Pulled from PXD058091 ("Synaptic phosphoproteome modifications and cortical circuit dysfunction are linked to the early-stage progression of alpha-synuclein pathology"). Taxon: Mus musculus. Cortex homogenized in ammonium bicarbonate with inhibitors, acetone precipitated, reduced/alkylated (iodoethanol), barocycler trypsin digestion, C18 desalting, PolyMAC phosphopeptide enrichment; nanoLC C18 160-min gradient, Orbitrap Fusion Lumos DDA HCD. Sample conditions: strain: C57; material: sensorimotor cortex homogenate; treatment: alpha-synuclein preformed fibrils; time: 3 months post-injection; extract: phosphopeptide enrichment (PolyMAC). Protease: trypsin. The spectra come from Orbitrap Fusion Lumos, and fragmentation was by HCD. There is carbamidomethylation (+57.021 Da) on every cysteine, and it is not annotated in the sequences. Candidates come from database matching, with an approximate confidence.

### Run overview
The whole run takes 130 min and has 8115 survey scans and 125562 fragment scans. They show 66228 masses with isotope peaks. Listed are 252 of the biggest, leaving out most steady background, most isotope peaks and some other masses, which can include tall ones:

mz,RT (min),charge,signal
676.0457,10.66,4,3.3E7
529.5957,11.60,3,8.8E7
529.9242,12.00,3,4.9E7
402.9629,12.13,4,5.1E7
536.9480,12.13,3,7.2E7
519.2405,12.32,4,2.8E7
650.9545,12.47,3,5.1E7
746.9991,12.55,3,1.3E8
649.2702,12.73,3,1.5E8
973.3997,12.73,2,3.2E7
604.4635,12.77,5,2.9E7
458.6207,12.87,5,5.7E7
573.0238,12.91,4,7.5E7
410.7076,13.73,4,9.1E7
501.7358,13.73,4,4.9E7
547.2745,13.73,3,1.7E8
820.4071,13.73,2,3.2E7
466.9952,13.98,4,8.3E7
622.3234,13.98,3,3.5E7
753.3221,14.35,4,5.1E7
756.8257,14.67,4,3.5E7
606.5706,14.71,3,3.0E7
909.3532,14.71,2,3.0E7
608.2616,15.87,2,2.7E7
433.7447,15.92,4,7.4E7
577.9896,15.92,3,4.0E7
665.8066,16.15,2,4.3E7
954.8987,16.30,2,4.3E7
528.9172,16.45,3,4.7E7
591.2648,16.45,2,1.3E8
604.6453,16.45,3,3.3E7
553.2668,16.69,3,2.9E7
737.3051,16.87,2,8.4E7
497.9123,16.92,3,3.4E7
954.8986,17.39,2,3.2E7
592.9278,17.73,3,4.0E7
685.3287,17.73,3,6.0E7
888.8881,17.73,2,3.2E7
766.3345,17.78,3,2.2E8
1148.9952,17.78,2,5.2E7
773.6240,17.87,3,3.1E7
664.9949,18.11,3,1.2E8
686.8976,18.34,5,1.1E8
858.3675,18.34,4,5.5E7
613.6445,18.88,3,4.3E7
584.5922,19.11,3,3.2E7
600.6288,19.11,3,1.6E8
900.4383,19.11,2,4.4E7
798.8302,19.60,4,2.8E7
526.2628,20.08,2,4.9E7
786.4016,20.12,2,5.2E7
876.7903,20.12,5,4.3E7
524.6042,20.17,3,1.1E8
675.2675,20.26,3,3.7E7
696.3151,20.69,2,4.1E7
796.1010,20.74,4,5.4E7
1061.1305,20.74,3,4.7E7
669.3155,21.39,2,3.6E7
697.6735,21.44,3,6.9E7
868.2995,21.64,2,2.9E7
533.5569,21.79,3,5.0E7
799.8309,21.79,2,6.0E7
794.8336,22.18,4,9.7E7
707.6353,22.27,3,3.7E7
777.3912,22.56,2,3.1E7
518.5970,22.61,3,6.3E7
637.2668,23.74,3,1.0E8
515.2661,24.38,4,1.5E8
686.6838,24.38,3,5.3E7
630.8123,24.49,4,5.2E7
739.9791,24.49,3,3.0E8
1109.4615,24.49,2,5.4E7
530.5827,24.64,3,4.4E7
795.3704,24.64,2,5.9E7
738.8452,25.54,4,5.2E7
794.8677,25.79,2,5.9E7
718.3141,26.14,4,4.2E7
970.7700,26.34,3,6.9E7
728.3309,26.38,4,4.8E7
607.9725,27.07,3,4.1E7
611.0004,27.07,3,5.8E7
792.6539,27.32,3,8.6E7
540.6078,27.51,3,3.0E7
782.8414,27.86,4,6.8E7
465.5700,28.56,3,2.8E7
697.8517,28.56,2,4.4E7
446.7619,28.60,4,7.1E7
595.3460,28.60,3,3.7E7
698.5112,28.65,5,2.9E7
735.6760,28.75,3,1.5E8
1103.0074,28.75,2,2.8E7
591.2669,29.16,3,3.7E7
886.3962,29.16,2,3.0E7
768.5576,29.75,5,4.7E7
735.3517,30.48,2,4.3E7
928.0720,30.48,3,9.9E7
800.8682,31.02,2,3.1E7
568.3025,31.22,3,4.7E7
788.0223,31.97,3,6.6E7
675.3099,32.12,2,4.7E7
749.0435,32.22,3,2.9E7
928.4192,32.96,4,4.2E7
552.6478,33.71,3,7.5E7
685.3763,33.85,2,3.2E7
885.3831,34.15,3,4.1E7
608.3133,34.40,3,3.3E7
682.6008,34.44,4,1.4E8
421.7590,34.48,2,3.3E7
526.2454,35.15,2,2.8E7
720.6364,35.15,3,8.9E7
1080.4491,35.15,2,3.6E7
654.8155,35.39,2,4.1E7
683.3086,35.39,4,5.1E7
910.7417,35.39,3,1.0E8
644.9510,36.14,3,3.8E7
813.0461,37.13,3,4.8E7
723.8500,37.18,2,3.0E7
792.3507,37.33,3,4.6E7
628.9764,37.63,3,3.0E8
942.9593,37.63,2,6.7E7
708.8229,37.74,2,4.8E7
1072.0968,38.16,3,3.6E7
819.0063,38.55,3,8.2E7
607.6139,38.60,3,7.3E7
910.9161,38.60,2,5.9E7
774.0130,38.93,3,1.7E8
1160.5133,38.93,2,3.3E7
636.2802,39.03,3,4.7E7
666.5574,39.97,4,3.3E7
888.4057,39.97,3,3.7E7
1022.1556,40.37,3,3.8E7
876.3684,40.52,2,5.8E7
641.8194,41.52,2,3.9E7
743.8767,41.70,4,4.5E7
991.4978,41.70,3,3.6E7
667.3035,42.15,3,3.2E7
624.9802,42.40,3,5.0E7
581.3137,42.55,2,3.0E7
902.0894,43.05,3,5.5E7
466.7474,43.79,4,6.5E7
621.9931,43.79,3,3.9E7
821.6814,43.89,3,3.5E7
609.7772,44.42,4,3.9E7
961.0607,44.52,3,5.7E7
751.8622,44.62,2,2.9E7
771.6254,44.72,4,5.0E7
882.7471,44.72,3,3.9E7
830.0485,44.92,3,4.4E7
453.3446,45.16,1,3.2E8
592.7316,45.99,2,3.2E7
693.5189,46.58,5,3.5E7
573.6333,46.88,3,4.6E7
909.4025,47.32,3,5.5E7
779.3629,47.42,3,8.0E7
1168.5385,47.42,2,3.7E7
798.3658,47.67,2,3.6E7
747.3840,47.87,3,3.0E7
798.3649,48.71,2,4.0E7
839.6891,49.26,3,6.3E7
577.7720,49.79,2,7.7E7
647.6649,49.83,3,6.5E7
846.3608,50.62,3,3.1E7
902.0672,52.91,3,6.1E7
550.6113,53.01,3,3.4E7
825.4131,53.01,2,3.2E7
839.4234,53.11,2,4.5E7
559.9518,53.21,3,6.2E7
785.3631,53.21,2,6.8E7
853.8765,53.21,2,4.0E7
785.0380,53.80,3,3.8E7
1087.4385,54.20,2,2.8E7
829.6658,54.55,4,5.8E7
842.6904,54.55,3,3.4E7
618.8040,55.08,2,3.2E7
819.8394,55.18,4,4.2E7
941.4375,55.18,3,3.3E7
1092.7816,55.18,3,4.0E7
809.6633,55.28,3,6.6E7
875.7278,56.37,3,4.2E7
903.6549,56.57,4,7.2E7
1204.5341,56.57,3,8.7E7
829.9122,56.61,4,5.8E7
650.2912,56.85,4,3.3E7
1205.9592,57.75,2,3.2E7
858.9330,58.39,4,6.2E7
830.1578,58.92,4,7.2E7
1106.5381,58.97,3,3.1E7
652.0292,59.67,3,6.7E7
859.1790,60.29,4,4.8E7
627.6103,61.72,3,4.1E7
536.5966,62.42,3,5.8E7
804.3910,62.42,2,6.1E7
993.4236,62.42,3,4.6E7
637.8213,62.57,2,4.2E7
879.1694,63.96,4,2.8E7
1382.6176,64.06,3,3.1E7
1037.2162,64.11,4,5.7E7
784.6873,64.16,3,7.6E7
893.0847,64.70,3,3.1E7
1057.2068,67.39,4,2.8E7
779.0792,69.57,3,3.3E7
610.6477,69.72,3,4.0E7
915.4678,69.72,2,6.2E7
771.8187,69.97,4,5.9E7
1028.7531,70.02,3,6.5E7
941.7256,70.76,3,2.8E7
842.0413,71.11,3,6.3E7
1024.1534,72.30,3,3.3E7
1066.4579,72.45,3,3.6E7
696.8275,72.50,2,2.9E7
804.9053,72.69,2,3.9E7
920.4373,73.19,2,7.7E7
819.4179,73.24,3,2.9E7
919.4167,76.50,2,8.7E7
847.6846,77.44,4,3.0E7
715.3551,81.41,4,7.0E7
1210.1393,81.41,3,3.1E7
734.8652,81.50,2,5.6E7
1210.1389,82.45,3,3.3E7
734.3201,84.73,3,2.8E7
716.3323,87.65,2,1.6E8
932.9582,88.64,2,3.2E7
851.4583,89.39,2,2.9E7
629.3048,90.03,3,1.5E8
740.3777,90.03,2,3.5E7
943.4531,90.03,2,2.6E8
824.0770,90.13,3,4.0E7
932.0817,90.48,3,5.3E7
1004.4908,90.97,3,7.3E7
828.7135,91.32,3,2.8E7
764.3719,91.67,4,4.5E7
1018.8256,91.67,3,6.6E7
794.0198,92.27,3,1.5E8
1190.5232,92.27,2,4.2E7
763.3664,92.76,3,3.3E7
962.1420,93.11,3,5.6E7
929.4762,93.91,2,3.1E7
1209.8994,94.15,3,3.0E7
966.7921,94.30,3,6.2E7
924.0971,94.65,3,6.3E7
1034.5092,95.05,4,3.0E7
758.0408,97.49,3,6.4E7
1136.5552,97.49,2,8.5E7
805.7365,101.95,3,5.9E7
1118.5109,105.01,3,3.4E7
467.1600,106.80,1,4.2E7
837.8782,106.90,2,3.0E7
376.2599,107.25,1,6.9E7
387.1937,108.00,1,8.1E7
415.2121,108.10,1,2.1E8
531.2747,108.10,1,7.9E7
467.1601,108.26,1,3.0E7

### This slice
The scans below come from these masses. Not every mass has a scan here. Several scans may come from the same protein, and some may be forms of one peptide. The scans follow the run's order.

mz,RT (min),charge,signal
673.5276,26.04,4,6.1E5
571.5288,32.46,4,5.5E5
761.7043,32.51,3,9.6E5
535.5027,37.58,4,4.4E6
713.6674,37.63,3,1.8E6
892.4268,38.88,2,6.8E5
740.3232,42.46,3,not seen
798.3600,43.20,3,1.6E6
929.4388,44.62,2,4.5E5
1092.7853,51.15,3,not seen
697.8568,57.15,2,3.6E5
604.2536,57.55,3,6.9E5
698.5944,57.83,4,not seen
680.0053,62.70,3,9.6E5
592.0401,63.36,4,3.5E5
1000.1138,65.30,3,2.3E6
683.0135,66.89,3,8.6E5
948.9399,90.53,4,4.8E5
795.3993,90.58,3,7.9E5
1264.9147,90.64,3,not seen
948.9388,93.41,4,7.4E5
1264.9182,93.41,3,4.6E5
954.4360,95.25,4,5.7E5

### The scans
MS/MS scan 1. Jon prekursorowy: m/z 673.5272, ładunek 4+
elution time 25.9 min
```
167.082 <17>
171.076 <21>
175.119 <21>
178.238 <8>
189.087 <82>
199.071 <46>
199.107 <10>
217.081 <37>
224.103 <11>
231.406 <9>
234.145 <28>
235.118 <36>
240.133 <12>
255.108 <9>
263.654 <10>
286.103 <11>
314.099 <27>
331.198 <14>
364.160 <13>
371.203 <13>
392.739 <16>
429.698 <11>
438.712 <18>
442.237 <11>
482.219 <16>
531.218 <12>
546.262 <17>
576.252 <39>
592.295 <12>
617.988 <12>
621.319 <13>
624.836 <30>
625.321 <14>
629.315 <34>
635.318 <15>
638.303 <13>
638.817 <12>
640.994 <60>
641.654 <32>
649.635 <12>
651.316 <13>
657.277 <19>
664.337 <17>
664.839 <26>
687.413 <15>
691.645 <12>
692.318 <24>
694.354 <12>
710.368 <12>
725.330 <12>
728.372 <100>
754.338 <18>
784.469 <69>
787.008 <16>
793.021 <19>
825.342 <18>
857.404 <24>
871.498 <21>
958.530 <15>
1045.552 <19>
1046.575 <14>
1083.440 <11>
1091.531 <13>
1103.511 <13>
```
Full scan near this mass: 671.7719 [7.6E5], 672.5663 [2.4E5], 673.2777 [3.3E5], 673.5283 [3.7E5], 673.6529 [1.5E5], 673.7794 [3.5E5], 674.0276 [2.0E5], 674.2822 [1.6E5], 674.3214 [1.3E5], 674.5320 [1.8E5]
Assignments: nothing assigned
Top hit: no peptide assigned

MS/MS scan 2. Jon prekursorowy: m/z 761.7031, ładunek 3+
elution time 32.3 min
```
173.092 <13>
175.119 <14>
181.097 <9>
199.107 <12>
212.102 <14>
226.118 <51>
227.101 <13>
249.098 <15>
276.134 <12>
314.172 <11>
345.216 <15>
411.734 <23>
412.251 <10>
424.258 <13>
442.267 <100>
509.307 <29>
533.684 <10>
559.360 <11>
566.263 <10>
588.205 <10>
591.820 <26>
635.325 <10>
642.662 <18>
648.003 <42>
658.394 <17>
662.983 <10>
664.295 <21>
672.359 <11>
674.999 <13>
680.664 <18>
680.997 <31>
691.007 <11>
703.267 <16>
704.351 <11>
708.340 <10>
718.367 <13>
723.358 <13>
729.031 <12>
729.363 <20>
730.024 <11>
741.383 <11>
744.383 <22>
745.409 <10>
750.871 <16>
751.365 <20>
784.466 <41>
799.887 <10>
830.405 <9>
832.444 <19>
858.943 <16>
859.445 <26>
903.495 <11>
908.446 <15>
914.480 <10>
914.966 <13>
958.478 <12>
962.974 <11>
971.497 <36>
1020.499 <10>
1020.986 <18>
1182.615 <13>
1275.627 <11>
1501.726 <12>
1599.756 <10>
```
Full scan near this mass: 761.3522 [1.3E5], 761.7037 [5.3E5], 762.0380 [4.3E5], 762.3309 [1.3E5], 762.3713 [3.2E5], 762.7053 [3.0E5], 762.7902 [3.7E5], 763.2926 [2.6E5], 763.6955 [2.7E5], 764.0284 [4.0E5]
Assignments: 173.092 is b(2); 226.118 is b(3)-H2O; 345.216 is y(3); 424.258 is y(4)-H2O; 442.267 is y(4); 591.820 is y(10)^2; 680.664 is y(17)^3; 680.997 is y(17)^3 isotope; 729.031 is prec-H3PO4^3; 729.363 is prec-H3PO4^3 isotope; 744.383 is y(13)-H3PO4^2; 858.943 is y(15)-H3PO4^2; 859.445 is y(15)-H3PO4^2 isotope; 962.974 is y(16)-H2O^2; 971.497 is y(17)-H3PO4^2; 1020.499 is y(17)^2; 1182.615 is y(10)
Top hit: ATAPQTQHVS[Phospho]PMRQVEPPTK - 0.85
Source protein: Elongation factor 1-delta (Eef1d, P57776)

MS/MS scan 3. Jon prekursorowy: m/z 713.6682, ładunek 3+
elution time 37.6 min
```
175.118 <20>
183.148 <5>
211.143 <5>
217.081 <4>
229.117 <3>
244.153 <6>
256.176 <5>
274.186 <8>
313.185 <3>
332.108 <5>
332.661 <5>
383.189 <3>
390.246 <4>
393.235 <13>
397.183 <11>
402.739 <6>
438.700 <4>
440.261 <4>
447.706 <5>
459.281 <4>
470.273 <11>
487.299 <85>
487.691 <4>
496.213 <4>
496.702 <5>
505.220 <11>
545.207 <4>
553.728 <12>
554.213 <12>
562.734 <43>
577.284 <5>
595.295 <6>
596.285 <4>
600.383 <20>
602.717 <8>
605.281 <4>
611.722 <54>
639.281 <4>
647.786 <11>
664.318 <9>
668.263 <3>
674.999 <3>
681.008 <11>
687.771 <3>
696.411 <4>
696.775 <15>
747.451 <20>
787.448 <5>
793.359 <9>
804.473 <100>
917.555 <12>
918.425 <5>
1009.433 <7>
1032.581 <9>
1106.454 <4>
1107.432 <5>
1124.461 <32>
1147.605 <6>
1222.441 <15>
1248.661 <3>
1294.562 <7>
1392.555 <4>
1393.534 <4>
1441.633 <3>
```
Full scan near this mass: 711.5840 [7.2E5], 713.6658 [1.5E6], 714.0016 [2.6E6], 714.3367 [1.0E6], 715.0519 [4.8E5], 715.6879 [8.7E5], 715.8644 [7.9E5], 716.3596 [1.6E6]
Assignments: 175.118 is y(1); 183.148 is int(IP-CO); 211.143 is int(IP); 217.081 is int(TD); 229.117 is int(DI); 244.153 is y(4)^2; 256.176 is b(2); 313.185 is int(PSK); 332.108 is int(TDD); 332.661 is b(6)-H3PO4^2; 390.246 is y(3); 393.235 is b(3); 397.183 is b(7)-H3PO4^2; 402.739 is y(7)^2; 447.706 is b(8)-H3PO4^2; 459.281 is y(8)^2; 470.273 is y(4)-NH3; 487.299 is y(4); 487.691 is b(8)-H2O^2; 505.220 is b(9)-H3PO4^2; 545.207 is b(9)-H2O^2; 554.213 is b(9)^2; 562.734 is b(10)-H3PO4^2; 577.284 is b(5)-H2O; 595.295 is b(5); 600.383 is y(5); 602.717 is b(10)-H2O^2; 611.722 is b(10)^2; 647.786 is b(12)-H3PO4^2; 664.318 is b(6)-H3PO4; 668.263 is b(11)^2; 681.008 is prec-H3PO4^3; 687.771 is b(12)-H2O^2; 696.775 is b(12)^2; 747.451 is y(6); 787.448 is y(7)-NH3; 793.359 is b(7)-H3PO4; 804.473 is y(7); 917.555 is y(8); 1009.433 is b(9)-H3PO4; 1032.581 is y(9); 1124.461 is b(10)-H3PO4; 1147.605 is y(10); 1222.441 is b(10); 1248.661 is y(11); 1294.562 is b(12)-H3PO4; 1392.555 is b(12); 1441.633 is b(13)-H3PO4
Top hit: RVHSDS[Phospho]ETDDIGFIPSKR - 0.95
Source protein: Disks large homolog 4 (Dlg4, Q62108)

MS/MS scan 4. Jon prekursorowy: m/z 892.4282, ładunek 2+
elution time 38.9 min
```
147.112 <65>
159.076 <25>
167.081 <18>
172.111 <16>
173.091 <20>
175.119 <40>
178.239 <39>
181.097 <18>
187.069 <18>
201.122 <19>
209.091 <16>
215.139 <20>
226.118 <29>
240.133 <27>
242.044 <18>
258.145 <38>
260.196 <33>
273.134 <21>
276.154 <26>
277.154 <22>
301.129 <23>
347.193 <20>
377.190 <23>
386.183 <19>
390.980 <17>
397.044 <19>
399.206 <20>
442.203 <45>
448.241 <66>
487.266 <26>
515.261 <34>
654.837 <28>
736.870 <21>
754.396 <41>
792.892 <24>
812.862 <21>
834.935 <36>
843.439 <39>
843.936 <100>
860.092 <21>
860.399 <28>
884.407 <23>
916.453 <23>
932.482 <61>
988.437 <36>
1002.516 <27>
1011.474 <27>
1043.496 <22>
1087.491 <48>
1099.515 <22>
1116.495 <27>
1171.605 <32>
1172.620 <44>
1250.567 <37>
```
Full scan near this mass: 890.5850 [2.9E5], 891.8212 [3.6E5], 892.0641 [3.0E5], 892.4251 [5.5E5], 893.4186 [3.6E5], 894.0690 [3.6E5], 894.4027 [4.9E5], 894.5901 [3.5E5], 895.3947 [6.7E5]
Assignments: 147.112 is y(1); 215.139 is b(2); 258.145 is y(2)-H2O; 276.154 is y(2); 347.193 is y(3); 386.183 is int(PCK); 448.241 is y(4); 487.266 is a(4); 515.261 is b(4); 654.837 is y(12)-H3PO4^2; 754.396 is b(7)-H3PO4; 843.439 is prec-H3PO4^2; 932.482 is y(8); 1011.474 is b(9)-H3PO4; 1171.605 is y(11)-H3PO4
Top hit: LTYHGLS[Phospho]PCKVTAEK - 0.99
Source protein: E3 ubiquitin-protein ligase RNF14 (Rnf14, Q9JI90)

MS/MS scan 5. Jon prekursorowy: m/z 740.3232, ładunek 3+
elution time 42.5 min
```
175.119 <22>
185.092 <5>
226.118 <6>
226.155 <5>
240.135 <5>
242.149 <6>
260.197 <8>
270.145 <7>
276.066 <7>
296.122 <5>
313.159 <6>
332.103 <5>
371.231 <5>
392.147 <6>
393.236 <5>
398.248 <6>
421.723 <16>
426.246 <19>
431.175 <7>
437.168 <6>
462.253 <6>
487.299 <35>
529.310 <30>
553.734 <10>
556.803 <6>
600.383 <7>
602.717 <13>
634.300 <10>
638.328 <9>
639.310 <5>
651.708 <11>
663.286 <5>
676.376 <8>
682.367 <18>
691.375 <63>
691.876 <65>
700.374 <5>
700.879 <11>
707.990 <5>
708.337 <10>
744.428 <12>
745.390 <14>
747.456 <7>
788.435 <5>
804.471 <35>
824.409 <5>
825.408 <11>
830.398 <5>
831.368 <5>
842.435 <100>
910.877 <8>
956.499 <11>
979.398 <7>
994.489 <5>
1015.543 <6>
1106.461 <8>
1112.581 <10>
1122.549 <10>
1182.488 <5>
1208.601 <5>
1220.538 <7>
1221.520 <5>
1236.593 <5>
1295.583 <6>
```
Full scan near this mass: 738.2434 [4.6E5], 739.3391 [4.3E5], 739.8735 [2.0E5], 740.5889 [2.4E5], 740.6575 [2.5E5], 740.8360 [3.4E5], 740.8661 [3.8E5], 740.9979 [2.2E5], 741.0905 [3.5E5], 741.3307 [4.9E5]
Compared with scan 3, this peptide measures about 79.97 Da heavier. The peaks in common include scan 3's b(3), y(1), y(4), y(5), y(6) and y(7). Shifted by that mass, divided by the ion's charge: that scan's b(10)^2 to 651.708.
Assignments: 175.119 is y(1); 393.236 is b(3); 437.168 is b(7)-H3PO4^2; 462.253 is b(4)-H3PO4; 487.299 is y(4); 600.383 is y(5); 602.717 is b(10)-H3PO4^2; 651.708 is b(10)^2; 747.456 is y(6); 804.471 is y(7)
Top hit: RVHS[Phospho]DS[Phospho]ETDDIGFIPSKR - 0.85; alternatively RVHS[Phospho]DSET[Phospho]DDIGFIPSKR - 0.10
The doubt is over which residue is modified.
Source protein: Disks large homolog 4 (Dlg4, Q62108)

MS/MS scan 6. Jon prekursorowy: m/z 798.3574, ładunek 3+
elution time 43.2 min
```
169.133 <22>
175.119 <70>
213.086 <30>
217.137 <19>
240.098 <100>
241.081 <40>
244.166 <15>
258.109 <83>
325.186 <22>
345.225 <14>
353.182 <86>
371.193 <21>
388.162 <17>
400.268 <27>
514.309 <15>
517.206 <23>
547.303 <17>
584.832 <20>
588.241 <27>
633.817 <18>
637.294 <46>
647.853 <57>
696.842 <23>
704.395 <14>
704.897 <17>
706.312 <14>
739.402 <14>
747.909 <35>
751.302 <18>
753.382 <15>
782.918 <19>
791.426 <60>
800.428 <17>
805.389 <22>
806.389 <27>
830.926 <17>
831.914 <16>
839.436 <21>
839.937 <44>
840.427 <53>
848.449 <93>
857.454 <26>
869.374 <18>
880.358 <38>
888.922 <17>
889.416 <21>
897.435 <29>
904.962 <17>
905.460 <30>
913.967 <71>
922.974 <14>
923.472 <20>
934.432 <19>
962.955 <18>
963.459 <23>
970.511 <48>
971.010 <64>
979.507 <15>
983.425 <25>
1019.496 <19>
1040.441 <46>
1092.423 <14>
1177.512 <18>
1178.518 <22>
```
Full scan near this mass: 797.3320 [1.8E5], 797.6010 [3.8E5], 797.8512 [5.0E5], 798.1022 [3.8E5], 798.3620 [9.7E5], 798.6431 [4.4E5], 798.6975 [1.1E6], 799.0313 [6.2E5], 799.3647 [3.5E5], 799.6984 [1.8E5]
Assignments: 175.119 is y(1); 240.098 is b(2)-H2O; 241.081 is b(2)-NH3; 258.109 is b(2); 353.182 is b(3)-H2O; 371.193 is b(3); 400.268 is y(3); 514.309 is y(4); 584.832 is y(11)-H3PO4^2; 633.817 is y(11)^2; 696.842 is y(13)-H3PO4^2; 753.382 is y(14)-H3PO4^2; 897.435 is y(17)-H3PO4^2; 962.955 is y(18)-H3PO4^2; 963.459 is y(18)-H3PO4^2 isotope
Top hit: EQLMNSSLGS[Phospho]GTASLRS[Phospho]NPKR - 0.35; alternatively EQLMNSSLGS[Phospho]GT[Phospho]ASLRSNPKR - 0.30; alternatively EQLMNSSLGS[Phospho]GTAS[Phospho]LRSNPKR - 0.25
The doubt is over which residue is modified.
Source protein: Disks large homolog 4 (Dlg4, Q62108)

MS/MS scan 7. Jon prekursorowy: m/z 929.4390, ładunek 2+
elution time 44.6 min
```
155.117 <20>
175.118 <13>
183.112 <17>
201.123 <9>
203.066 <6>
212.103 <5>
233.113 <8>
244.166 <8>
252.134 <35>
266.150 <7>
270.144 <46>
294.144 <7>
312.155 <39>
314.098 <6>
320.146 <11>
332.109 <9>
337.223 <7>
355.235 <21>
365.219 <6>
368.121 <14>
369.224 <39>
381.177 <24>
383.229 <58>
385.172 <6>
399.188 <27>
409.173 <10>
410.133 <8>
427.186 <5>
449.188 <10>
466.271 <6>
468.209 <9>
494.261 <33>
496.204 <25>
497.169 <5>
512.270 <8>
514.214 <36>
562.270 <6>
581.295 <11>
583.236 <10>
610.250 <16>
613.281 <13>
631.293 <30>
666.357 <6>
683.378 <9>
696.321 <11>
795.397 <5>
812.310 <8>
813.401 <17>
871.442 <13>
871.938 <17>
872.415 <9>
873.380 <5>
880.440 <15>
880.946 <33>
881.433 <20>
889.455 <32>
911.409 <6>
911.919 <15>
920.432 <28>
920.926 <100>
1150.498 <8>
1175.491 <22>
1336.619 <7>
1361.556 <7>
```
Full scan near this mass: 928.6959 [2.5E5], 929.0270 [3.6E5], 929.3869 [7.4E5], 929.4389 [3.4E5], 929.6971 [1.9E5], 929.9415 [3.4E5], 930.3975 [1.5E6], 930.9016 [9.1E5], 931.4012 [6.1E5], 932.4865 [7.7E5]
Assignments: 175.118 is y(1); 666.357 is b(6)-NH3; 683.378 is b(6); 880.440 is prec-H3PO4^2; 920.432 is prec-H2O^2; 920.926 is prec-NH3^2; 1175.491 is y(9); 1361.556 is y(11)
Top hit: QLVRGEPNVSY[Phospho]ICSR - 0.45; alternatively QLVRGEPNVSYICS[Phospho]R - 0.05; alternatively QLVRGEPNVS[Phospho]YICSR - 0.05
The doubt is over which residue is modified.
Source protein: Glycogen synthase kinase-3 beta (Gsk3b, Q9WV60) (or a close relative), if the peptide is right

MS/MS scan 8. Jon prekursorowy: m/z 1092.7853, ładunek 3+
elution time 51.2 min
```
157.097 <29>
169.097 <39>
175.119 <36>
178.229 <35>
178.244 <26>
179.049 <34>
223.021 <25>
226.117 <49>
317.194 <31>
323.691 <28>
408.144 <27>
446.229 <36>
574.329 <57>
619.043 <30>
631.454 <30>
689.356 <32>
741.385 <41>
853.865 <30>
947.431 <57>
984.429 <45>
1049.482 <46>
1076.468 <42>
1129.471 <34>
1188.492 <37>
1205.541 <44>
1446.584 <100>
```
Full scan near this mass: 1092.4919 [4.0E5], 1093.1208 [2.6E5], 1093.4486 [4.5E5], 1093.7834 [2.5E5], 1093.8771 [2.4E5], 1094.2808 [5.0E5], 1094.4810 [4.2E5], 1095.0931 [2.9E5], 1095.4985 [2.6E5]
Assignments: 169.097 is int(PA); 175.119 is y(1); 317.194 is y(3); 446.229 is y(4); 574.329 is y(5); 689.356 is y(6); 853.865 is y(15)-H3PO4^2; 947.431 is y(8); 1076.468 is y(9); 1129.471 is b(11); 1188.492 is y(10)-NH3; 1205.541 is y(10); 1446.584 is y(13)-H3PO4
Top hit: GATPAEDDEDKDIDLFGS[Phospho]DEEEEDKEAAR - 0.80; alternatively GAT[Phospho]PAEDDEDKDIDLFGSDEEEEDKEAAR - 0.10
The doubt is over which residue is modified.
Source protein: Elongation factor 1-delta (Eef1d, P57776)

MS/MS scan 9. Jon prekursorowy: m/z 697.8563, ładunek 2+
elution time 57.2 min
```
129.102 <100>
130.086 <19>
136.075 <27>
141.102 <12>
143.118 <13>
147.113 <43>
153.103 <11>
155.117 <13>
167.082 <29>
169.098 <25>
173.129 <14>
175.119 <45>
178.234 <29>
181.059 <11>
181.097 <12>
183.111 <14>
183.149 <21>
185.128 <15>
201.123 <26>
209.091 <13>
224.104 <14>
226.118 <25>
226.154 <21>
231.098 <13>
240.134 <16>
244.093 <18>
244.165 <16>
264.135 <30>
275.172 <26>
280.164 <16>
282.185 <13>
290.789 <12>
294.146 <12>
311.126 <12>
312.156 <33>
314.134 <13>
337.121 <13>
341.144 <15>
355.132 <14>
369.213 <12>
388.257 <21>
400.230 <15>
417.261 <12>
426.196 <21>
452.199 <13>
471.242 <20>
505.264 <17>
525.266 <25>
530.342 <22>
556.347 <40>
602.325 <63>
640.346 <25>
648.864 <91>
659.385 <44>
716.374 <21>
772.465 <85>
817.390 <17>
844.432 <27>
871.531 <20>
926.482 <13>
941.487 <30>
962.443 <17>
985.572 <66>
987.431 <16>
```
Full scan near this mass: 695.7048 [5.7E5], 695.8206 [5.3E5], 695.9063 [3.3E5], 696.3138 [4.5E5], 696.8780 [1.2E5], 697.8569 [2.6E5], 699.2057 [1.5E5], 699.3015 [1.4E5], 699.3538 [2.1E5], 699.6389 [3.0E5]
Assignments: 175.119 is y(1); 183.111 is b(2)-H3PO4; 312.156 is b(3)-H3PO4; 400.230 is y(3)-NH3; 417.261 is y(3); 426.196 is b(4)-H3PO4; 525.266 is b(5)-H3PO4; 530.342 is y(4); 648.864 is prec-H3PO4^2; 659.385 is y(5); 772.465 is y(6); 871.531 is y(7); 985.572 is y(8)
Top hit: S[Phospho]LENVLEINKR - 0.99
Source protein: Disks large homolog 4 (Dlg4, Q62108)

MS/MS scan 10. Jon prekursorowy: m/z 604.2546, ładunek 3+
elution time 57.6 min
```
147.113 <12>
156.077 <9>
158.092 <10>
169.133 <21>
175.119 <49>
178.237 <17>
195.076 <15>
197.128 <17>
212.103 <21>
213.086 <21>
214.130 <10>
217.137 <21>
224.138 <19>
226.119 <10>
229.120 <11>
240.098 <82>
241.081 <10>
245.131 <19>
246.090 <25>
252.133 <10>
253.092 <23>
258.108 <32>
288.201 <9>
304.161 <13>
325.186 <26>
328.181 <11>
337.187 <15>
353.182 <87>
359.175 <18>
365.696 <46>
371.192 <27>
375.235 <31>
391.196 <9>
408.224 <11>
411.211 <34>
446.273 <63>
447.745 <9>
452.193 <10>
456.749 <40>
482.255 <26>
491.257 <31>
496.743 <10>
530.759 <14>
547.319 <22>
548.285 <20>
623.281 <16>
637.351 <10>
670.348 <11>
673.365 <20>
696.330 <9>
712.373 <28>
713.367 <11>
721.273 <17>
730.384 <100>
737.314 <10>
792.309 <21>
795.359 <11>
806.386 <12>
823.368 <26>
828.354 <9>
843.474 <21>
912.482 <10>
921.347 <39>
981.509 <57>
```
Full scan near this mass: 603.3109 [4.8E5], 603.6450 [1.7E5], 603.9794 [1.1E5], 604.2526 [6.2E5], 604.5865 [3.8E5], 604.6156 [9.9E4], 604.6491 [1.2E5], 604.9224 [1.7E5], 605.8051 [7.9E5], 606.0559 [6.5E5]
Assignments: 158.092 is y(1)-NH3; 175.119 is y(1); 217.137 is int(LM-CO); 240.098 is b(2)-H2O; 241.081 is b(2)-NH3; 245.131 is int(LM); 246.090 is int(MN); 258.108 is b(2); 288.201 is y(2); 337.187 is y(7)-H3PO4^2; 353.182 is b(3)-H2O; 359.175 is int(LMN); 365.696 is y(8)-H3PO4^2; 371.192 is b(3); 375.235 is y(3); 446.273 is y(4); 547.319 is y(5); 673.365 is y(7)-H3PO4; 730.384 is y(8)-H3PO4; 828.354 is y(8); 843.474 is y(9)-H3PO4
Top hit: EQLMNS[Phospho]SLGS[Phospho]GTASLR - 0.50; alternatively EQLMNSS[Phospho]LGS[Phospho]GTASLR - 0.45
The doubt is over which residue is modified.
Source protein: Disks large homolog 4 (Dlg4, Q62108)

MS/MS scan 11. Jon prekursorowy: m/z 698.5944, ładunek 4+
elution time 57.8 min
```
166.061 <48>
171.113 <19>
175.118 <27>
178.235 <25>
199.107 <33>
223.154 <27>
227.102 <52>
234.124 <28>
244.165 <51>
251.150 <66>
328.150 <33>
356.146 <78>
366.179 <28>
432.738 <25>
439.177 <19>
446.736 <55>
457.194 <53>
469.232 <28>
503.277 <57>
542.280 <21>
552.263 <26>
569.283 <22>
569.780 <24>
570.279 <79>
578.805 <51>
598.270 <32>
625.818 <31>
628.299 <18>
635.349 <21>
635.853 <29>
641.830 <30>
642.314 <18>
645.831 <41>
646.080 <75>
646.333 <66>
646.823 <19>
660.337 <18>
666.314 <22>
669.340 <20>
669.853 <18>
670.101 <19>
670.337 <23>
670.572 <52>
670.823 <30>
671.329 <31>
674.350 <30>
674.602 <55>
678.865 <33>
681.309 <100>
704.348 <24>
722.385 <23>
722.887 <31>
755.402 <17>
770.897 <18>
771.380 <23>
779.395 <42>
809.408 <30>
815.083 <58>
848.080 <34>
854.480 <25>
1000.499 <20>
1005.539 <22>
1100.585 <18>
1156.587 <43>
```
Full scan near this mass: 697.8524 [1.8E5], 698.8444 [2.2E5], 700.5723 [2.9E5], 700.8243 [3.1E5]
Assignments: 223.154 is a(2); 244.165 is y(2); 251.150 is b(2); 366.179 is b(3); 446.736 is b(7)^2; 503.277 is b(8)^2; 578.805 is y(12)-H3PO4^2; 625.818 is b(10)^2; 635.349 is y(13)-H3PO4^2; 635.853 is y(13)-H3PO4^2 isotope; 660.337 is b(11)-H2O^2; 669.340 is b(11)^2; 678.865 is y(14)-H3PO4^2; 681.309 is y(5); 704.348 is b(20)^3; 722.385 is y(15)-H3PO4^2; 722.887 is y(15)-H3PO4^2 isotope; 771.380 is y(15)^2; 779.395 is y(16)-H3PO4^2; 809.408 is y(22)^3; 854.480 is y(8)-H3PO4; 1005.539 is b(8); 1156.587 is y(12)-H3PO4
Top hit: IHDLREQLMNSSLGSGTASLRS[Phospho]NPK - 0.50; alternatively IHDLREQLMNSSLGSGTAS[Phospho]LRSNPK - 0.30; alternatively IHDLREQLMNSSLGS[Phospho]GTASLRSNPK - 0.15; alternatively IHDLREQLMNSSLGSGT[Phospho]ASLRSNPK - 0.05
The doubt is over which residue is modified.
Source protein: Disks large homolog 4 (Dlg4, Q62108)

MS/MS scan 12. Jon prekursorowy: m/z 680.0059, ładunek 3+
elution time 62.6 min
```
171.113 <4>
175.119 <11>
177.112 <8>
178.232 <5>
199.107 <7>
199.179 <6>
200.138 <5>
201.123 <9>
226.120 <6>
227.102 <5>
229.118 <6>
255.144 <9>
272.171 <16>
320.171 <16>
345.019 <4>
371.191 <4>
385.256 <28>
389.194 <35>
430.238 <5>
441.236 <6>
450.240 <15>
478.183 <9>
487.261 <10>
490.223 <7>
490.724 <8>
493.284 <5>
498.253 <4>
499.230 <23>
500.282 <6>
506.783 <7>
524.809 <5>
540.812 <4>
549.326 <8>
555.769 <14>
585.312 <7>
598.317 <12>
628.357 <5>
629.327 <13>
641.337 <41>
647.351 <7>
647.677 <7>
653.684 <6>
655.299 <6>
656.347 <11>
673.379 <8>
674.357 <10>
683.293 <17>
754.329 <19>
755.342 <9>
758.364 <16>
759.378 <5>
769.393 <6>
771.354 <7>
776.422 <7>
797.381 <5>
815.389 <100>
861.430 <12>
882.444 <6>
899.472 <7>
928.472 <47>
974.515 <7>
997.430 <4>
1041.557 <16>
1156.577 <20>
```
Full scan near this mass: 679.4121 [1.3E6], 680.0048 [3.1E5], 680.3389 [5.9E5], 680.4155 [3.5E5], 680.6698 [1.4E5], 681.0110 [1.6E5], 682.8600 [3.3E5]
Assignments: 171.113 is int(VA); 175.119 is y(1); 200.138 is int(AK); 201.123 is int(DL-CO); 229.118 is int(DL); 255.144 is y(2)-NH3; 272.171 is y(2); 320.171 is b(2); 385.256 is y(3); 389.194 is b(3)-H3PO4; 450.240 is b(8)-H3PO4^2; 490.223 is b(8)-H2O^2; 490.724 is b(8)-H2O^2 isotope; 499.230 is b(8)^2; 500.282 is y(4); 506.783 is b(9)-H3PO4^2; 555.769 is b(9)^2; 585.312 is b(5)-H3PO4; 629.327 is y(5); 647.351 is prec-H3PO4^3; 655.299 is a(5); 656.347 is b(6)-H3PO4; 683.293 is b(5); 754.329 is b(6); 758.364 is y(6); 776.422 is y(14)^2; 797.381 is y(7)-H2O; 815.389 is y(7); 899.472 is b(8)-H3PO4; 928.472 is y(8); 1041.557 is y(9); 1156.577 is y(10)
Top hit: RYS[Phospho]PVAKDLLGEEDIPR - 0.99
Source protein: Disks large homolog 4 (Dlg4, Q62108)

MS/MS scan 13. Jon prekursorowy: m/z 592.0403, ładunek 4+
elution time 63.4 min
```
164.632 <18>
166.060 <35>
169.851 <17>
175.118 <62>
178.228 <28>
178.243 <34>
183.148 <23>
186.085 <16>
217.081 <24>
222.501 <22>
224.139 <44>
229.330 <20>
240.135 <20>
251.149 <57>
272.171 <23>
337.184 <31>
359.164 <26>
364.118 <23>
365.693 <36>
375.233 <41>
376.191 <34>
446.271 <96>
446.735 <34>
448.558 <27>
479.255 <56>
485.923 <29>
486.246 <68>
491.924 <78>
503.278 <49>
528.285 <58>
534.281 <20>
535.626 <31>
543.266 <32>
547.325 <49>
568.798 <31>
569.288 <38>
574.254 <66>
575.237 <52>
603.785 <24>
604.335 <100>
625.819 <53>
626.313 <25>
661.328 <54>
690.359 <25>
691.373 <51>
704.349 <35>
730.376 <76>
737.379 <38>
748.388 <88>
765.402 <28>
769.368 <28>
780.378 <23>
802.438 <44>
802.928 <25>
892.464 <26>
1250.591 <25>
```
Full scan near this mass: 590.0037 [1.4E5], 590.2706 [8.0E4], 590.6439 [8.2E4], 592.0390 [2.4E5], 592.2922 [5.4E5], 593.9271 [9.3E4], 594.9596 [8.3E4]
Assignments: 175.118 is y(1); 240.135 is b(4)^2; 251.149 is b(2); 337.184 is y(7)-H2O^2; 365.693 is y(8)-H2O^2; 375.233 is y(3); 446.271 is y(4); 446.735 is b(7)^2; 479.255 is b(4); 503.278 is b(8)^2; 547.325 is y(5); 568.798 is b(9)^2; 604.335 is y(6); 625.819 is b(10)^2; 691.373 is y(7); 730.376 is y(8)-H2O; 748.388 is y(8); 892.464 is b(7)
Top hit: IHDLREQLMNSS[Phospho]LGSGTASLR - 0.55; alternatively IHDLREQLMNS[Phospho]SLGSGTASLR - 0.35; alternatively IHDLREQLMNSSLGS[Phospho]GTASLR - 0.10
The doubt is over which residue is modified.
Source protein: Disks large homolog 4 (Dlg4, Q62108)

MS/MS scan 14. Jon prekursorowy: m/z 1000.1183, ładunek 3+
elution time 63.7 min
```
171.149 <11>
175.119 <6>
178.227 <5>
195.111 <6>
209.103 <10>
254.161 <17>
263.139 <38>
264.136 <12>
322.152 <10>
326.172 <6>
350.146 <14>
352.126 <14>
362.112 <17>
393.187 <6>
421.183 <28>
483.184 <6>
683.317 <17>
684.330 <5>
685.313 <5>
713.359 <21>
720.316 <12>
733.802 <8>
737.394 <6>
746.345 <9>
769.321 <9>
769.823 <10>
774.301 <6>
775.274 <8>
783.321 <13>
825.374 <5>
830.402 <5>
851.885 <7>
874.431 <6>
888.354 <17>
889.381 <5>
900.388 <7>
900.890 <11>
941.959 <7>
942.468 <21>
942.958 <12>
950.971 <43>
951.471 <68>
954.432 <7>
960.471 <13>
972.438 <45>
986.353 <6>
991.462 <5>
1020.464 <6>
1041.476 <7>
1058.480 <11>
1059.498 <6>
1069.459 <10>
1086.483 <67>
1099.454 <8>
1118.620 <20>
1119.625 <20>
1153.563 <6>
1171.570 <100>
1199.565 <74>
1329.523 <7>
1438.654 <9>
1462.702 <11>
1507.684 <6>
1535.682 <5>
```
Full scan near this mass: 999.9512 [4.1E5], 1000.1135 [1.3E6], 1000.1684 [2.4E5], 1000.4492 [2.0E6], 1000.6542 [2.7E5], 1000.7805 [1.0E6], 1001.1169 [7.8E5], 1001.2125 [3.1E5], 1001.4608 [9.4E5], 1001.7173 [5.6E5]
Assignments: 171.149 is a(2); 263.139 is y(2); 326.172 is int(LPD); 350.146 is int(PDH); 362.112 is int(PPS[Phospho]); 421.183 is int(PDHA); 683.317 is y(6); 713.359 is b(7); 900.388 is y(17)^2; 900.890 is y(17)^2 isotope; 954.432 is b(10)-H2O; 972.438 is b(10); 1058.480 is a(11); 1069.459 is b(11)-NH3; 1086.483 is b(11); 1171.570 is a(12); 1199.565 is b(12); 1438.654 is y(14); 1462.702 is b(15)-H3PO4; 1507.684 is y(15)-H3PO4
Top hit: VVGGREN[Deamidated]GSDNLPPS[Phospho]PGSGDQTLPDHAPF - 0.70
Source protein: Tumor protein D54 (Tpd52l2, Q9CYZ2), if the peptide is right

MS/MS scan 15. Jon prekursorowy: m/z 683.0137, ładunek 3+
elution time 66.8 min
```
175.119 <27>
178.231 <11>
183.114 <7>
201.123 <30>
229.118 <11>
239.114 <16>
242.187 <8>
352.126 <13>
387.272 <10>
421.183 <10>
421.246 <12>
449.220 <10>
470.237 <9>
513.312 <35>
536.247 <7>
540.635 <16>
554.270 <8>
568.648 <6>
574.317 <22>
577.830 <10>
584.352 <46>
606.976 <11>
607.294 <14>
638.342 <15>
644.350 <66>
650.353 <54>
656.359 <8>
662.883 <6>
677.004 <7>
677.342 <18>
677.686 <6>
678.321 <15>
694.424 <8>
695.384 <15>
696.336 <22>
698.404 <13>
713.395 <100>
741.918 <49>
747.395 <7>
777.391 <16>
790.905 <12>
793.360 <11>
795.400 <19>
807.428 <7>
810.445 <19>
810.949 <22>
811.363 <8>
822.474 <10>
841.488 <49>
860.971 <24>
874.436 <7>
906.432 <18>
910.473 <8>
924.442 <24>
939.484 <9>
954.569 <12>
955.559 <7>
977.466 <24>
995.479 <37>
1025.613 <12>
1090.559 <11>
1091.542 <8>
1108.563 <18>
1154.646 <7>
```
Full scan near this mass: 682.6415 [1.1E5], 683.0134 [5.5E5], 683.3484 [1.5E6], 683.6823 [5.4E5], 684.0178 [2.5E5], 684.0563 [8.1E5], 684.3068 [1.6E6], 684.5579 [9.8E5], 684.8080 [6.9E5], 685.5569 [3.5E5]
Assignments: 175.119 is y(1); 201.123 is a(2); 229.118 is b(2); 239.114 is int(TH); 242.187 is int(LK); 387.272 is y(3); 421.246 is y(8)-H3PO4^2; 470.237 is y(8)^2; 513.312 is y(5)-H3PO4; 536.247 is b(5)-H2O; 554.270 is y(4); 577.830 is y(11)-H3PO4^2; 584.352 is y(6)-H3PO4; 606.976 is y(17)^3; 650.353 is prec-H3PO4^3; 662.883 is y(13)-H3PO4^2; 677.004 is prec-H2O^3; 677.342 is prec-NH3^3; 678.321 is b(7)-H2O; 696.336 is b(7); 698.404 is y(14)-H3PO4^2; 713.395 is y(7)-H3PO4; 741.918 is y(15)-H3PO4^2; 777.391 is b(8)-H2O; 790.905 is y(15)^2; 793.360 is y(7)-H2O; 795.400 is b(8); 810.445 is y(16)-H3PO4^2; 810.949 is y(16)-H3PO4^2 isotope; 841.488 is y(8)-H3PO4; 860.971 is y(17)-H3PO4^2; 906.432 is b(9)-H2O; 924.442 is b(9); 954.569 is y(9)-H3PO4; 977.466 is b(10)-H2O; 995.479 is b(10); 1025.613 is y(10)-H3PO4; 1090.559 is b(11)-H2O; 1108.563 is b(11); 1154.646 is y(11)-H3PO4
Top hit: EVTHSAAVEALKEAGS[Phospho]IVR - 0.99
Source protein: Disks large homolog 4 (Dlg4, Q62108)

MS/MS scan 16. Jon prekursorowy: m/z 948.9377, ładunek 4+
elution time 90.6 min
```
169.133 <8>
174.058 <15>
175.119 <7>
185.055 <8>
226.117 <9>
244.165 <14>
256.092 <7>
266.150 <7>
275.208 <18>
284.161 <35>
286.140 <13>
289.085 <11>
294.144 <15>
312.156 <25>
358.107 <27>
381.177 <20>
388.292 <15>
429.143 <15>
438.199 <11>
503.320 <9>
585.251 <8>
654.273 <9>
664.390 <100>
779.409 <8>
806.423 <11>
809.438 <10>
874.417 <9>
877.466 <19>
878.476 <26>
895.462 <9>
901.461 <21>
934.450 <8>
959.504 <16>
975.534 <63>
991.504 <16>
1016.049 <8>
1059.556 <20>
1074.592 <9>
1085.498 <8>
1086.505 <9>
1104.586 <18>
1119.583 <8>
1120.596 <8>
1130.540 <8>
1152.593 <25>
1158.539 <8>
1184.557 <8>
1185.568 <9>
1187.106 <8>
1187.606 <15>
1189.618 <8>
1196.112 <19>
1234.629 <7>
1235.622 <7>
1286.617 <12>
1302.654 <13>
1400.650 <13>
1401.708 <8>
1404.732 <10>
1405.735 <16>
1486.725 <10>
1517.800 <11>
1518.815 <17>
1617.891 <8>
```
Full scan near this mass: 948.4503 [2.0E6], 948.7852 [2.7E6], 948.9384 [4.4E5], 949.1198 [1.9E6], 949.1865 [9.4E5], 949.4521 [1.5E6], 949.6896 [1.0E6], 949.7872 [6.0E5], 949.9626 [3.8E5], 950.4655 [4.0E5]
Assignments: 174.058 is b(1); 175.119 is y(1); 289.085 is b(2); 312.156 is int(DVP); 358.107 is b(3)-H3PO4; 429.143 is b(4)-H3PO4; 664.390 is y(6); 779.409 is y(7); 878.476 is y(8); 975.534 is y(9); 991.504 is y(18)-NH3^2; 1074.592 is y(10); 1189.618 is y(11)
Top hit: [Acetyl]-MDS[Phospho]ASQDINLNSPNKGVLSDFM[Oxidation]TDVPVDPGVVHR - 0.40; alternatively [Acetyl]-MDSASQDINLNS[Phospho]PNKGVLSDFM[Oxidation]TDVPVDPGVVHR - 0.35; alternatively [Acetyl]-MDSASQDINLNSPNKGVLS[Phospho]DFM[Oxidation]TDVPVDPGVVHR - 0.05
The doubt is over which residue is modified.
Source protein: Tumor protein D54 (Tpd52l2, Q9CYZ2)

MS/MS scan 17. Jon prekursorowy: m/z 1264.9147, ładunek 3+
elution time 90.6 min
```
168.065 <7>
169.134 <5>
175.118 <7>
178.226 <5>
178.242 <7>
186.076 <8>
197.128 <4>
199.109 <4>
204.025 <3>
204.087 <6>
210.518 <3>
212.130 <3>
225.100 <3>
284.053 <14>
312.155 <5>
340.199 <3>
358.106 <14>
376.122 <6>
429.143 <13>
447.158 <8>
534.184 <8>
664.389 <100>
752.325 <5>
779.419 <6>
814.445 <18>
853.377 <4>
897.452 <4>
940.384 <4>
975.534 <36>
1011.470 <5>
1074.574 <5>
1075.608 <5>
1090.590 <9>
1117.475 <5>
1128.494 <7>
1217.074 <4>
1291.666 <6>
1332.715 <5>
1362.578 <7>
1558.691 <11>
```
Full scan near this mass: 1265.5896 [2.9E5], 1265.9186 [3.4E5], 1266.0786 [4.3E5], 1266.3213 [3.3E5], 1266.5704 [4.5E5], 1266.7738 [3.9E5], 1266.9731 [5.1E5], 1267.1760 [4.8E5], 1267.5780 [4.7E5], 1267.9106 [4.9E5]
Assignments: 169.134 is int(VP-CO); 175.118 is y(1); 197.128 is int(VP); 312.155 is int(DVP); 340.199 is int(PNK); 358.106 is b(3)-H2O; 376.122 is b(3); 429.143 is b(4)-H2O; 447.158 is b(4); 534.184 is b(5); 664.389 is y(6); 779.419 is y(7); 975.534 is y(9); 1117.475 is b(10)
Top hit: [Acetyl]-MDSASQDINLNS[Phospho]PNKGVLSDFM[Oxidation]TDVPVDPGVVHR - 0.25; alternatively [Acetyl]-MDSASQDINLNSPNKGVLS[Phospho]DFM[Oxidation]TDVPVDPGVVHR - 0.15; alternatively [Acetyl]-MDSASQDINLNSPNKGVLSDFM[Oxidation]T[Phospho]DVPVDPGVVHR - 0.15
The doubt is over which residue is modified.
Source protein: Tumor protein D54 (Tpd52l2, Q9CYZ2), if the peptide is right

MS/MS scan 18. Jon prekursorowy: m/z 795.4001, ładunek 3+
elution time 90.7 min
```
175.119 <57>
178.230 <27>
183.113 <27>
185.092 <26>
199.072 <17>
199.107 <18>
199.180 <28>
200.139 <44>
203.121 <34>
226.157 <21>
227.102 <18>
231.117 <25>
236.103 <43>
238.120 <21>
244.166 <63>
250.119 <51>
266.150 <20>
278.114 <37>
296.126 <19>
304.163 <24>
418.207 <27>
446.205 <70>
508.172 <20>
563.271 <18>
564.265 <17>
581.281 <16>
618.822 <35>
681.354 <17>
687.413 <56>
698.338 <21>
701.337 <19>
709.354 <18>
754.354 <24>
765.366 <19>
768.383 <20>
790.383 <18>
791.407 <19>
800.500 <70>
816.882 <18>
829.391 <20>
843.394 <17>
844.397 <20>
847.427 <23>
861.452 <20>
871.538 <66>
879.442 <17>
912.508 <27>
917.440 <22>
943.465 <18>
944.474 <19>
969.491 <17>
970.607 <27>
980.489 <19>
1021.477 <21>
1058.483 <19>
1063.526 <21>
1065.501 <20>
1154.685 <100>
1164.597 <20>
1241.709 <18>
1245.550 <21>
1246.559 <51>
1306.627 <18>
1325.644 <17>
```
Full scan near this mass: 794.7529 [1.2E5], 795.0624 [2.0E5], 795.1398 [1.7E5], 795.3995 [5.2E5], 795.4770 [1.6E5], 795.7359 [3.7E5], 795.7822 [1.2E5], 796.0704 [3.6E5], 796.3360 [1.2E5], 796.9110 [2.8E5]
Assignments: 175.119 is y(1); 199.072 is b(2)-H3PO4; 266.150 is int(PPA); 296.126 is b(3)-H3PO4; 687.413 is y(6); 800.500 is y(7); 871.538 is y(8); 970.607 is y(9); 1154.685 is y(11); 1241.709 is y(12)
Top hit: [Acetyl]-SS[Phospho]PPAPGTAGPTSPSVALTNLALR - 0.65; alternatively [Acetyl]-S[Phospho]SPPAPGTAGPTSPSVALTNLALR - 0.15; alternatively [Acetyl]-SSPPAPGTAGPTS[Phospho]PSVALTNLALR - 0.10
The doubt is over which residue is modified.
Source protein: Serine and arginine-rich splicing factor 11 (Srsf11, E9Q6E5)

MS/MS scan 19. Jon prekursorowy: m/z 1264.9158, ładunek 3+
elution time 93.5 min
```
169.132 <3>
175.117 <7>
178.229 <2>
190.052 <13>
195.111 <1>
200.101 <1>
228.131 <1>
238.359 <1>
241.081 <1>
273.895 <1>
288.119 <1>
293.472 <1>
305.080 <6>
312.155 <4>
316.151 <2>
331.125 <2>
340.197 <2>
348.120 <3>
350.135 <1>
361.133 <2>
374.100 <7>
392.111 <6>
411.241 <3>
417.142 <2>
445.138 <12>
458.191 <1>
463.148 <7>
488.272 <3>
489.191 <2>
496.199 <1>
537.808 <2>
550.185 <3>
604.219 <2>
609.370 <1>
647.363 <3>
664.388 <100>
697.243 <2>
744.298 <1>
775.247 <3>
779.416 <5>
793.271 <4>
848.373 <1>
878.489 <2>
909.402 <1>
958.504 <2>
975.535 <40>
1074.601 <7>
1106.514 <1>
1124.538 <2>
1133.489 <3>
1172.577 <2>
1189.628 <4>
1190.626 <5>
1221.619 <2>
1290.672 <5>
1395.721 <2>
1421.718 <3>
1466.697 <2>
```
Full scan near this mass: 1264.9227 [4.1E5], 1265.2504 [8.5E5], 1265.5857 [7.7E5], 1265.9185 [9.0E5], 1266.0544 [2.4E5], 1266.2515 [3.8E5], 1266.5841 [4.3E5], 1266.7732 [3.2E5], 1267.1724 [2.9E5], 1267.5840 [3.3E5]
Assignments: 175.117 is y(1); 190.052 is b(1); 241.081 is b(2)-CH4SO; 305.080 is b(2); 312.155 is int(DVP); 316.151 is int(TDV); 331.125 is int(SQD); 340.197 is int(PNK); 348.120 is int(MTD); 361.133 is int(DSAS); 374.100 is b(3)-H2O; 392.111 is b(3); 411.241 is y(3); 445.138 is b(4)-H2O; 463.148 is b(4); 488.272 is y(9)^2; 537.808 is y(10)^2; 550.185 is b(5); 609.370 is int(PNKGVL); 647.363 is y(6)-NH3; 664.388 is y(6); 775.247 is b(7)-H2O; 779.416 is y(7); 793.271 is b(7); 878.489 is y(8); 958.504 is y(9)-NH3; 975.535 is y(9); 1074.601 is y(10); 1124.538 is y(20)^2; 1133.489 is b(10); 1172.577 is y(21)-H2O^2; 1189.628 is y(11); 1190.626 is y(11) isotope; 1290.672 is y(12); 1421.718 is y(13)
Top hit: [Acetyl]-M[Oxidation]DSASQDINLNSPNKGVLS[Phospho]DFMTDVPVDPGVVHR - 0.65; alternatively [Acetyl]-M[Oxidation]DSASQDINLNS[Phospho]PNKGVLSDFMTDVPVDPGVVHR - 0.35
The doubt is over which residue is modified.
Source protein: Tumor protein D54 (Tpd52l2, Q9CYZ2)

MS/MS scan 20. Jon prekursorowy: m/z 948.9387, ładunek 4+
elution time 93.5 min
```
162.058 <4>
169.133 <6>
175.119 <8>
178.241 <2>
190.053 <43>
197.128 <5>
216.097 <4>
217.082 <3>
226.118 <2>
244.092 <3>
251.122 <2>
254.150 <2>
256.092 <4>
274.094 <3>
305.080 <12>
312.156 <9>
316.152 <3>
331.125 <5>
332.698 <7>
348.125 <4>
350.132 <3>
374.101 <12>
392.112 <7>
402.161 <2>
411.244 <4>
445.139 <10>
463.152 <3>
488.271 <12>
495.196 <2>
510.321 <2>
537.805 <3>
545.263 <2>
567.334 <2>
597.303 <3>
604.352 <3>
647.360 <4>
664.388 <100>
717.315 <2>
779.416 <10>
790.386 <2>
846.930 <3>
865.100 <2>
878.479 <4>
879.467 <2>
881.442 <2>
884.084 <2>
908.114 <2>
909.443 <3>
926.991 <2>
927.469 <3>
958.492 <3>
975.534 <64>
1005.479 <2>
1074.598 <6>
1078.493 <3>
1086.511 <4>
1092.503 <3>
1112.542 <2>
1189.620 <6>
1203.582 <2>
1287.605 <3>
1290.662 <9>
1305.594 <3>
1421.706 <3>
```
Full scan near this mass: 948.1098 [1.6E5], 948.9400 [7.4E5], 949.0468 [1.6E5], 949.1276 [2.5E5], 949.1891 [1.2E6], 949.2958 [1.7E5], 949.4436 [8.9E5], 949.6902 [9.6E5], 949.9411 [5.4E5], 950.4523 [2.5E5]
Assignments: 162.058 is a(1); 169.133 is int(VP-CO); 175.119 is y(1); 190.053 is b(1); 197.128 is int(VP); 216.097 is int(SQ); 217.082 is int(TD); 244.092 is int(QD); 254.150 is int(PGV); 305.080 is b(2); 312.156 is int(DVP); 316.152 is int(LSD); 331.125 is int(SQD); 332.698 is y(6)^2; 350.132 is int(SDF); 374.101 is b(3)-H2O; 392.112 is b(3); 402.161 is int(ASQD); 411.244 is y(3); 445.139 is b(4)-H2O; 463.152 is b(4); 488.271 is y(9)^2; 510.321 is y(4); 537.805 is y(10)^2; 567.334 is y(5); 647.360 is y(6)-NH3; 664.388 is y(6); 779.416 is y(7); 878.479 is y(8); 975.534 is y(9); 1074.598 is y(10); 1189.620 is y(11); 1290.662 is y(12); 1421.706 is y(13)
Top hit: [Acetyl]-M[Oxidation]DSASQDINLNS[Phospho]PNKGVLSDFMTDVPVDPGVVHR - 0.60; alternatively [Acetyl]-M[Oxidation]DSASQDINLNSPNKGVLS[Phospho]DFMTDVPVDPGVVHR - 0.20; alternatively [Acetyl]-M[Oxidation]DSAS[Phospho]QDINLNSPNKGVLSDFMTDVPVDPGVVHR - 0.05
The doubt is over which residue is modified.
Source protein: Tumor protein D54 (Tpd52l2, Q9CYZ2)

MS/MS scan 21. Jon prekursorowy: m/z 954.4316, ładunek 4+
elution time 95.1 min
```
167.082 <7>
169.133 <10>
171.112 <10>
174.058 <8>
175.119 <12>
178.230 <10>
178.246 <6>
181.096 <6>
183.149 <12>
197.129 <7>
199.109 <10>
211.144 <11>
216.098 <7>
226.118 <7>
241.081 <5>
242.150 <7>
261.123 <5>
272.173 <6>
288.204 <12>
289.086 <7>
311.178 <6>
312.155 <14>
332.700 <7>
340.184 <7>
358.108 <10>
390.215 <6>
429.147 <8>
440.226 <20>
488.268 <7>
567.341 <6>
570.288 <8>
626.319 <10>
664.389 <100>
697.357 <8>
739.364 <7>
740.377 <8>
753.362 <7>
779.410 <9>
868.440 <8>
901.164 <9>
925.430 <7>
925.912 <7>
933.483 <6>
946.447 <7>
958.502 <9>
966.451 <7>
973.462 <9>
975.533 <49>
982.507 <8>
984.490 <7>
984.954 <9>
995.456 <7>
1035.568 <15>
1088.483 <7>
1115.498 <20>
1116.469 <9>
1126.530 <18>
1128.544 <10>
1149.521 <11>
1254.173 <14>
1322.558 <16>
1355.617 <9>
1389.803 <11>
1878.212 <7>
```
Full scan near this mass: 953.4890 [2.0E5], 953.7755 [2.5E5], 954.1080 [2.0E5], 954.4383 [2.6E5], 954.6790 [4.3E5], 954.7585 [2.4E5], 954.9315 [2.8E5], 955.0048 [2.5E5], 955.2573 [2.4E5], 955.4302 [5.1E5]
Assignments: 175.119 is y(1); 312.155 is int(DVP); 332.700 is y(6)^2; 390.215 is y(7)^2; 488.268 is y(9)^2; 567.341 is y(5); 664.389 is y(6); 779.410 is y(7); 925.912 is y(16)^2; 933.483 is y(17)-H3PO4^2; 958.502 is y(9)-NH3; 973.462 is y(17)-H2O^2; 975.533 is y(9)
Top hit: MDSASQDINLNS[Phospho]PNKGVLS[Phospho]DFMTDVPVDPGVVHR - 0.20; alternatively MDSASQDINLNS[Phospho]PNKGVLSDFMT[Phospho]DVPVDPGVVHR - 0.10; alternatively MDSAS[Phospho]QDINLNSPNKGVLS[Phospho]DFMTDVPVDPGVVHR - 0.05; alternatively MDS[Phospho]ASQDINLNSPNKGVLS[Phospho]DFMTDVPVDPGVVHR - 0.05
The doubt is over which residue is modified.
Source protein: Tumor protein D54 (Tpd52l2, Q9CYZ2), if the peptide is right

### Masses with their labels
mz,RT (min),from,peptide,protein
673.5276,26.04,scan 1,not assigned,-
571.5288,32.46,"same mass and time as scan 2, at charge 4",ATAPQTQHVS[Phospho]PMRQVEPPTK,Eef1d
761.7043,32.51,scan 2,ATAPQTQHVS[Phospho]PMRQVEPPTK,Eef1d
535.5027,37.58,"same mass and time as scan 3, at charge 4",RVHSDS[Phospho]ETDDIGFIPSKR,Dlg4
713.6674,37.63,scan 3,RVHSDS[Phospho]ETDDIGFIPSKR,Dlg4
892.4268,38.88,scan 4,LTYHGLS[Phospho]PCKVTAEK,Rnf14
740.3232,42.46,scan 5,RVHS[Phospho]DS[Phospho]ETDDIGFIPSKR (site uncertain),Dlg4
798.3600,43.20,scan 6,EQLMNSSLGS[Phospho]GTASLRS[Phospho]NPKR (site uncertain),Dlg4
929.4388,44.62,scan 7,QLVRGEPNVSY[Phospho]ICSR (only a guess),"Gsk3b (or a close relative), if the peptide is right"
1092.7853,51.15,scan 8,GATPAEDDEDKDIDLFGS[Phospho]DEEEEDKEAAR (site uncertain),Eef1d
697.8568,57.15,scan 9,S[Phospho]LENVLEINKR,Dlg4
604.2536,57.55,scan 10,EQLMNS[Phospho]SLGS[Phospho]GTASLR (site uncertain),Dlg4
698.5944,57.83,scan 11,IHDLREQLMNSSLGSGTASLRS[Phospho]NPK (site uncertain),Dlg4
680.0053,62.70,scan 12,RYS[Phospho]PVAKDLLGEEDIPR,Dlg4
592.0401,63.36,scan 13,IHDLREQLMNSS[Phospho]LGSGTASLR (site uncertain),Dlg4
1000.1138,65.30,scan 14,VVGGREN[Deamidated]GSDNLPPS[Phospho]PGSGDQTLPDHAPF (uncertain),"Tpd52l2, if the peptide is right"
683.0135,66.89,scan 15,EVTHSAAVEALKEAGS[Phospho]IVR,Dlg4
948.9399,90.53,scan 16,[Acetyl]-MDS[Phospho]ASQDINLNSPNKGVLSDFM[Oxidation]TDVPVDPGVVHR (site uncertain),Tpd52l2
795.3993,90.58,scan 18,[Acetyl]-SS[Phospho]PPAPGTAGPTSPSVALTNLALR (site uncertain),Srsf11
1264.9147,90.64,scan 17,[Acetyl]-MDSASQDINLNS[Phospho]PNKGVLSDFM[Oxidation]TDVPVDPGVVHR (only a guess),"Tpd52l2, if the peptide is right"
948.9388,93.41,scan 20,[Acetyl]-M[Oxidation]DSASQDINLNS[Phospho]PNKGVLSDFMTDVPVDPGVVHR (site uncertain),Tpd52l2
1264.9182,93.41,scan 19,[Acetyl]-M[Oxidation]DSASQDINLNSPNKGVLS[Phospho]DFMTDVPVDPGVVHR (site uncertain),Tpd52l2
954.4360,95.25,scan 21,MDSASQDINLNS[Phospho]PNKGVLS[Phospho]DFMTDVPVDPGVVHR (only a guess),"Tpd52l2, if the peptide is right"

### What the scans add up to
- Scans 2 and 8: 2 peptides of Elongation factor 1-delta (Eef1d, P57776). These scans cover residues 124-143 and 145-173 of its 281 residues.
- Scans 3, 5, 6, 9, 10, 11, 12, 13 and 15: 8 peptides of Disks large homolog 4 (Dlg4, Q62108). These scans cover residues 127-145, 293-309, 404-429, 475-492 and 654-664 of its 724 residues.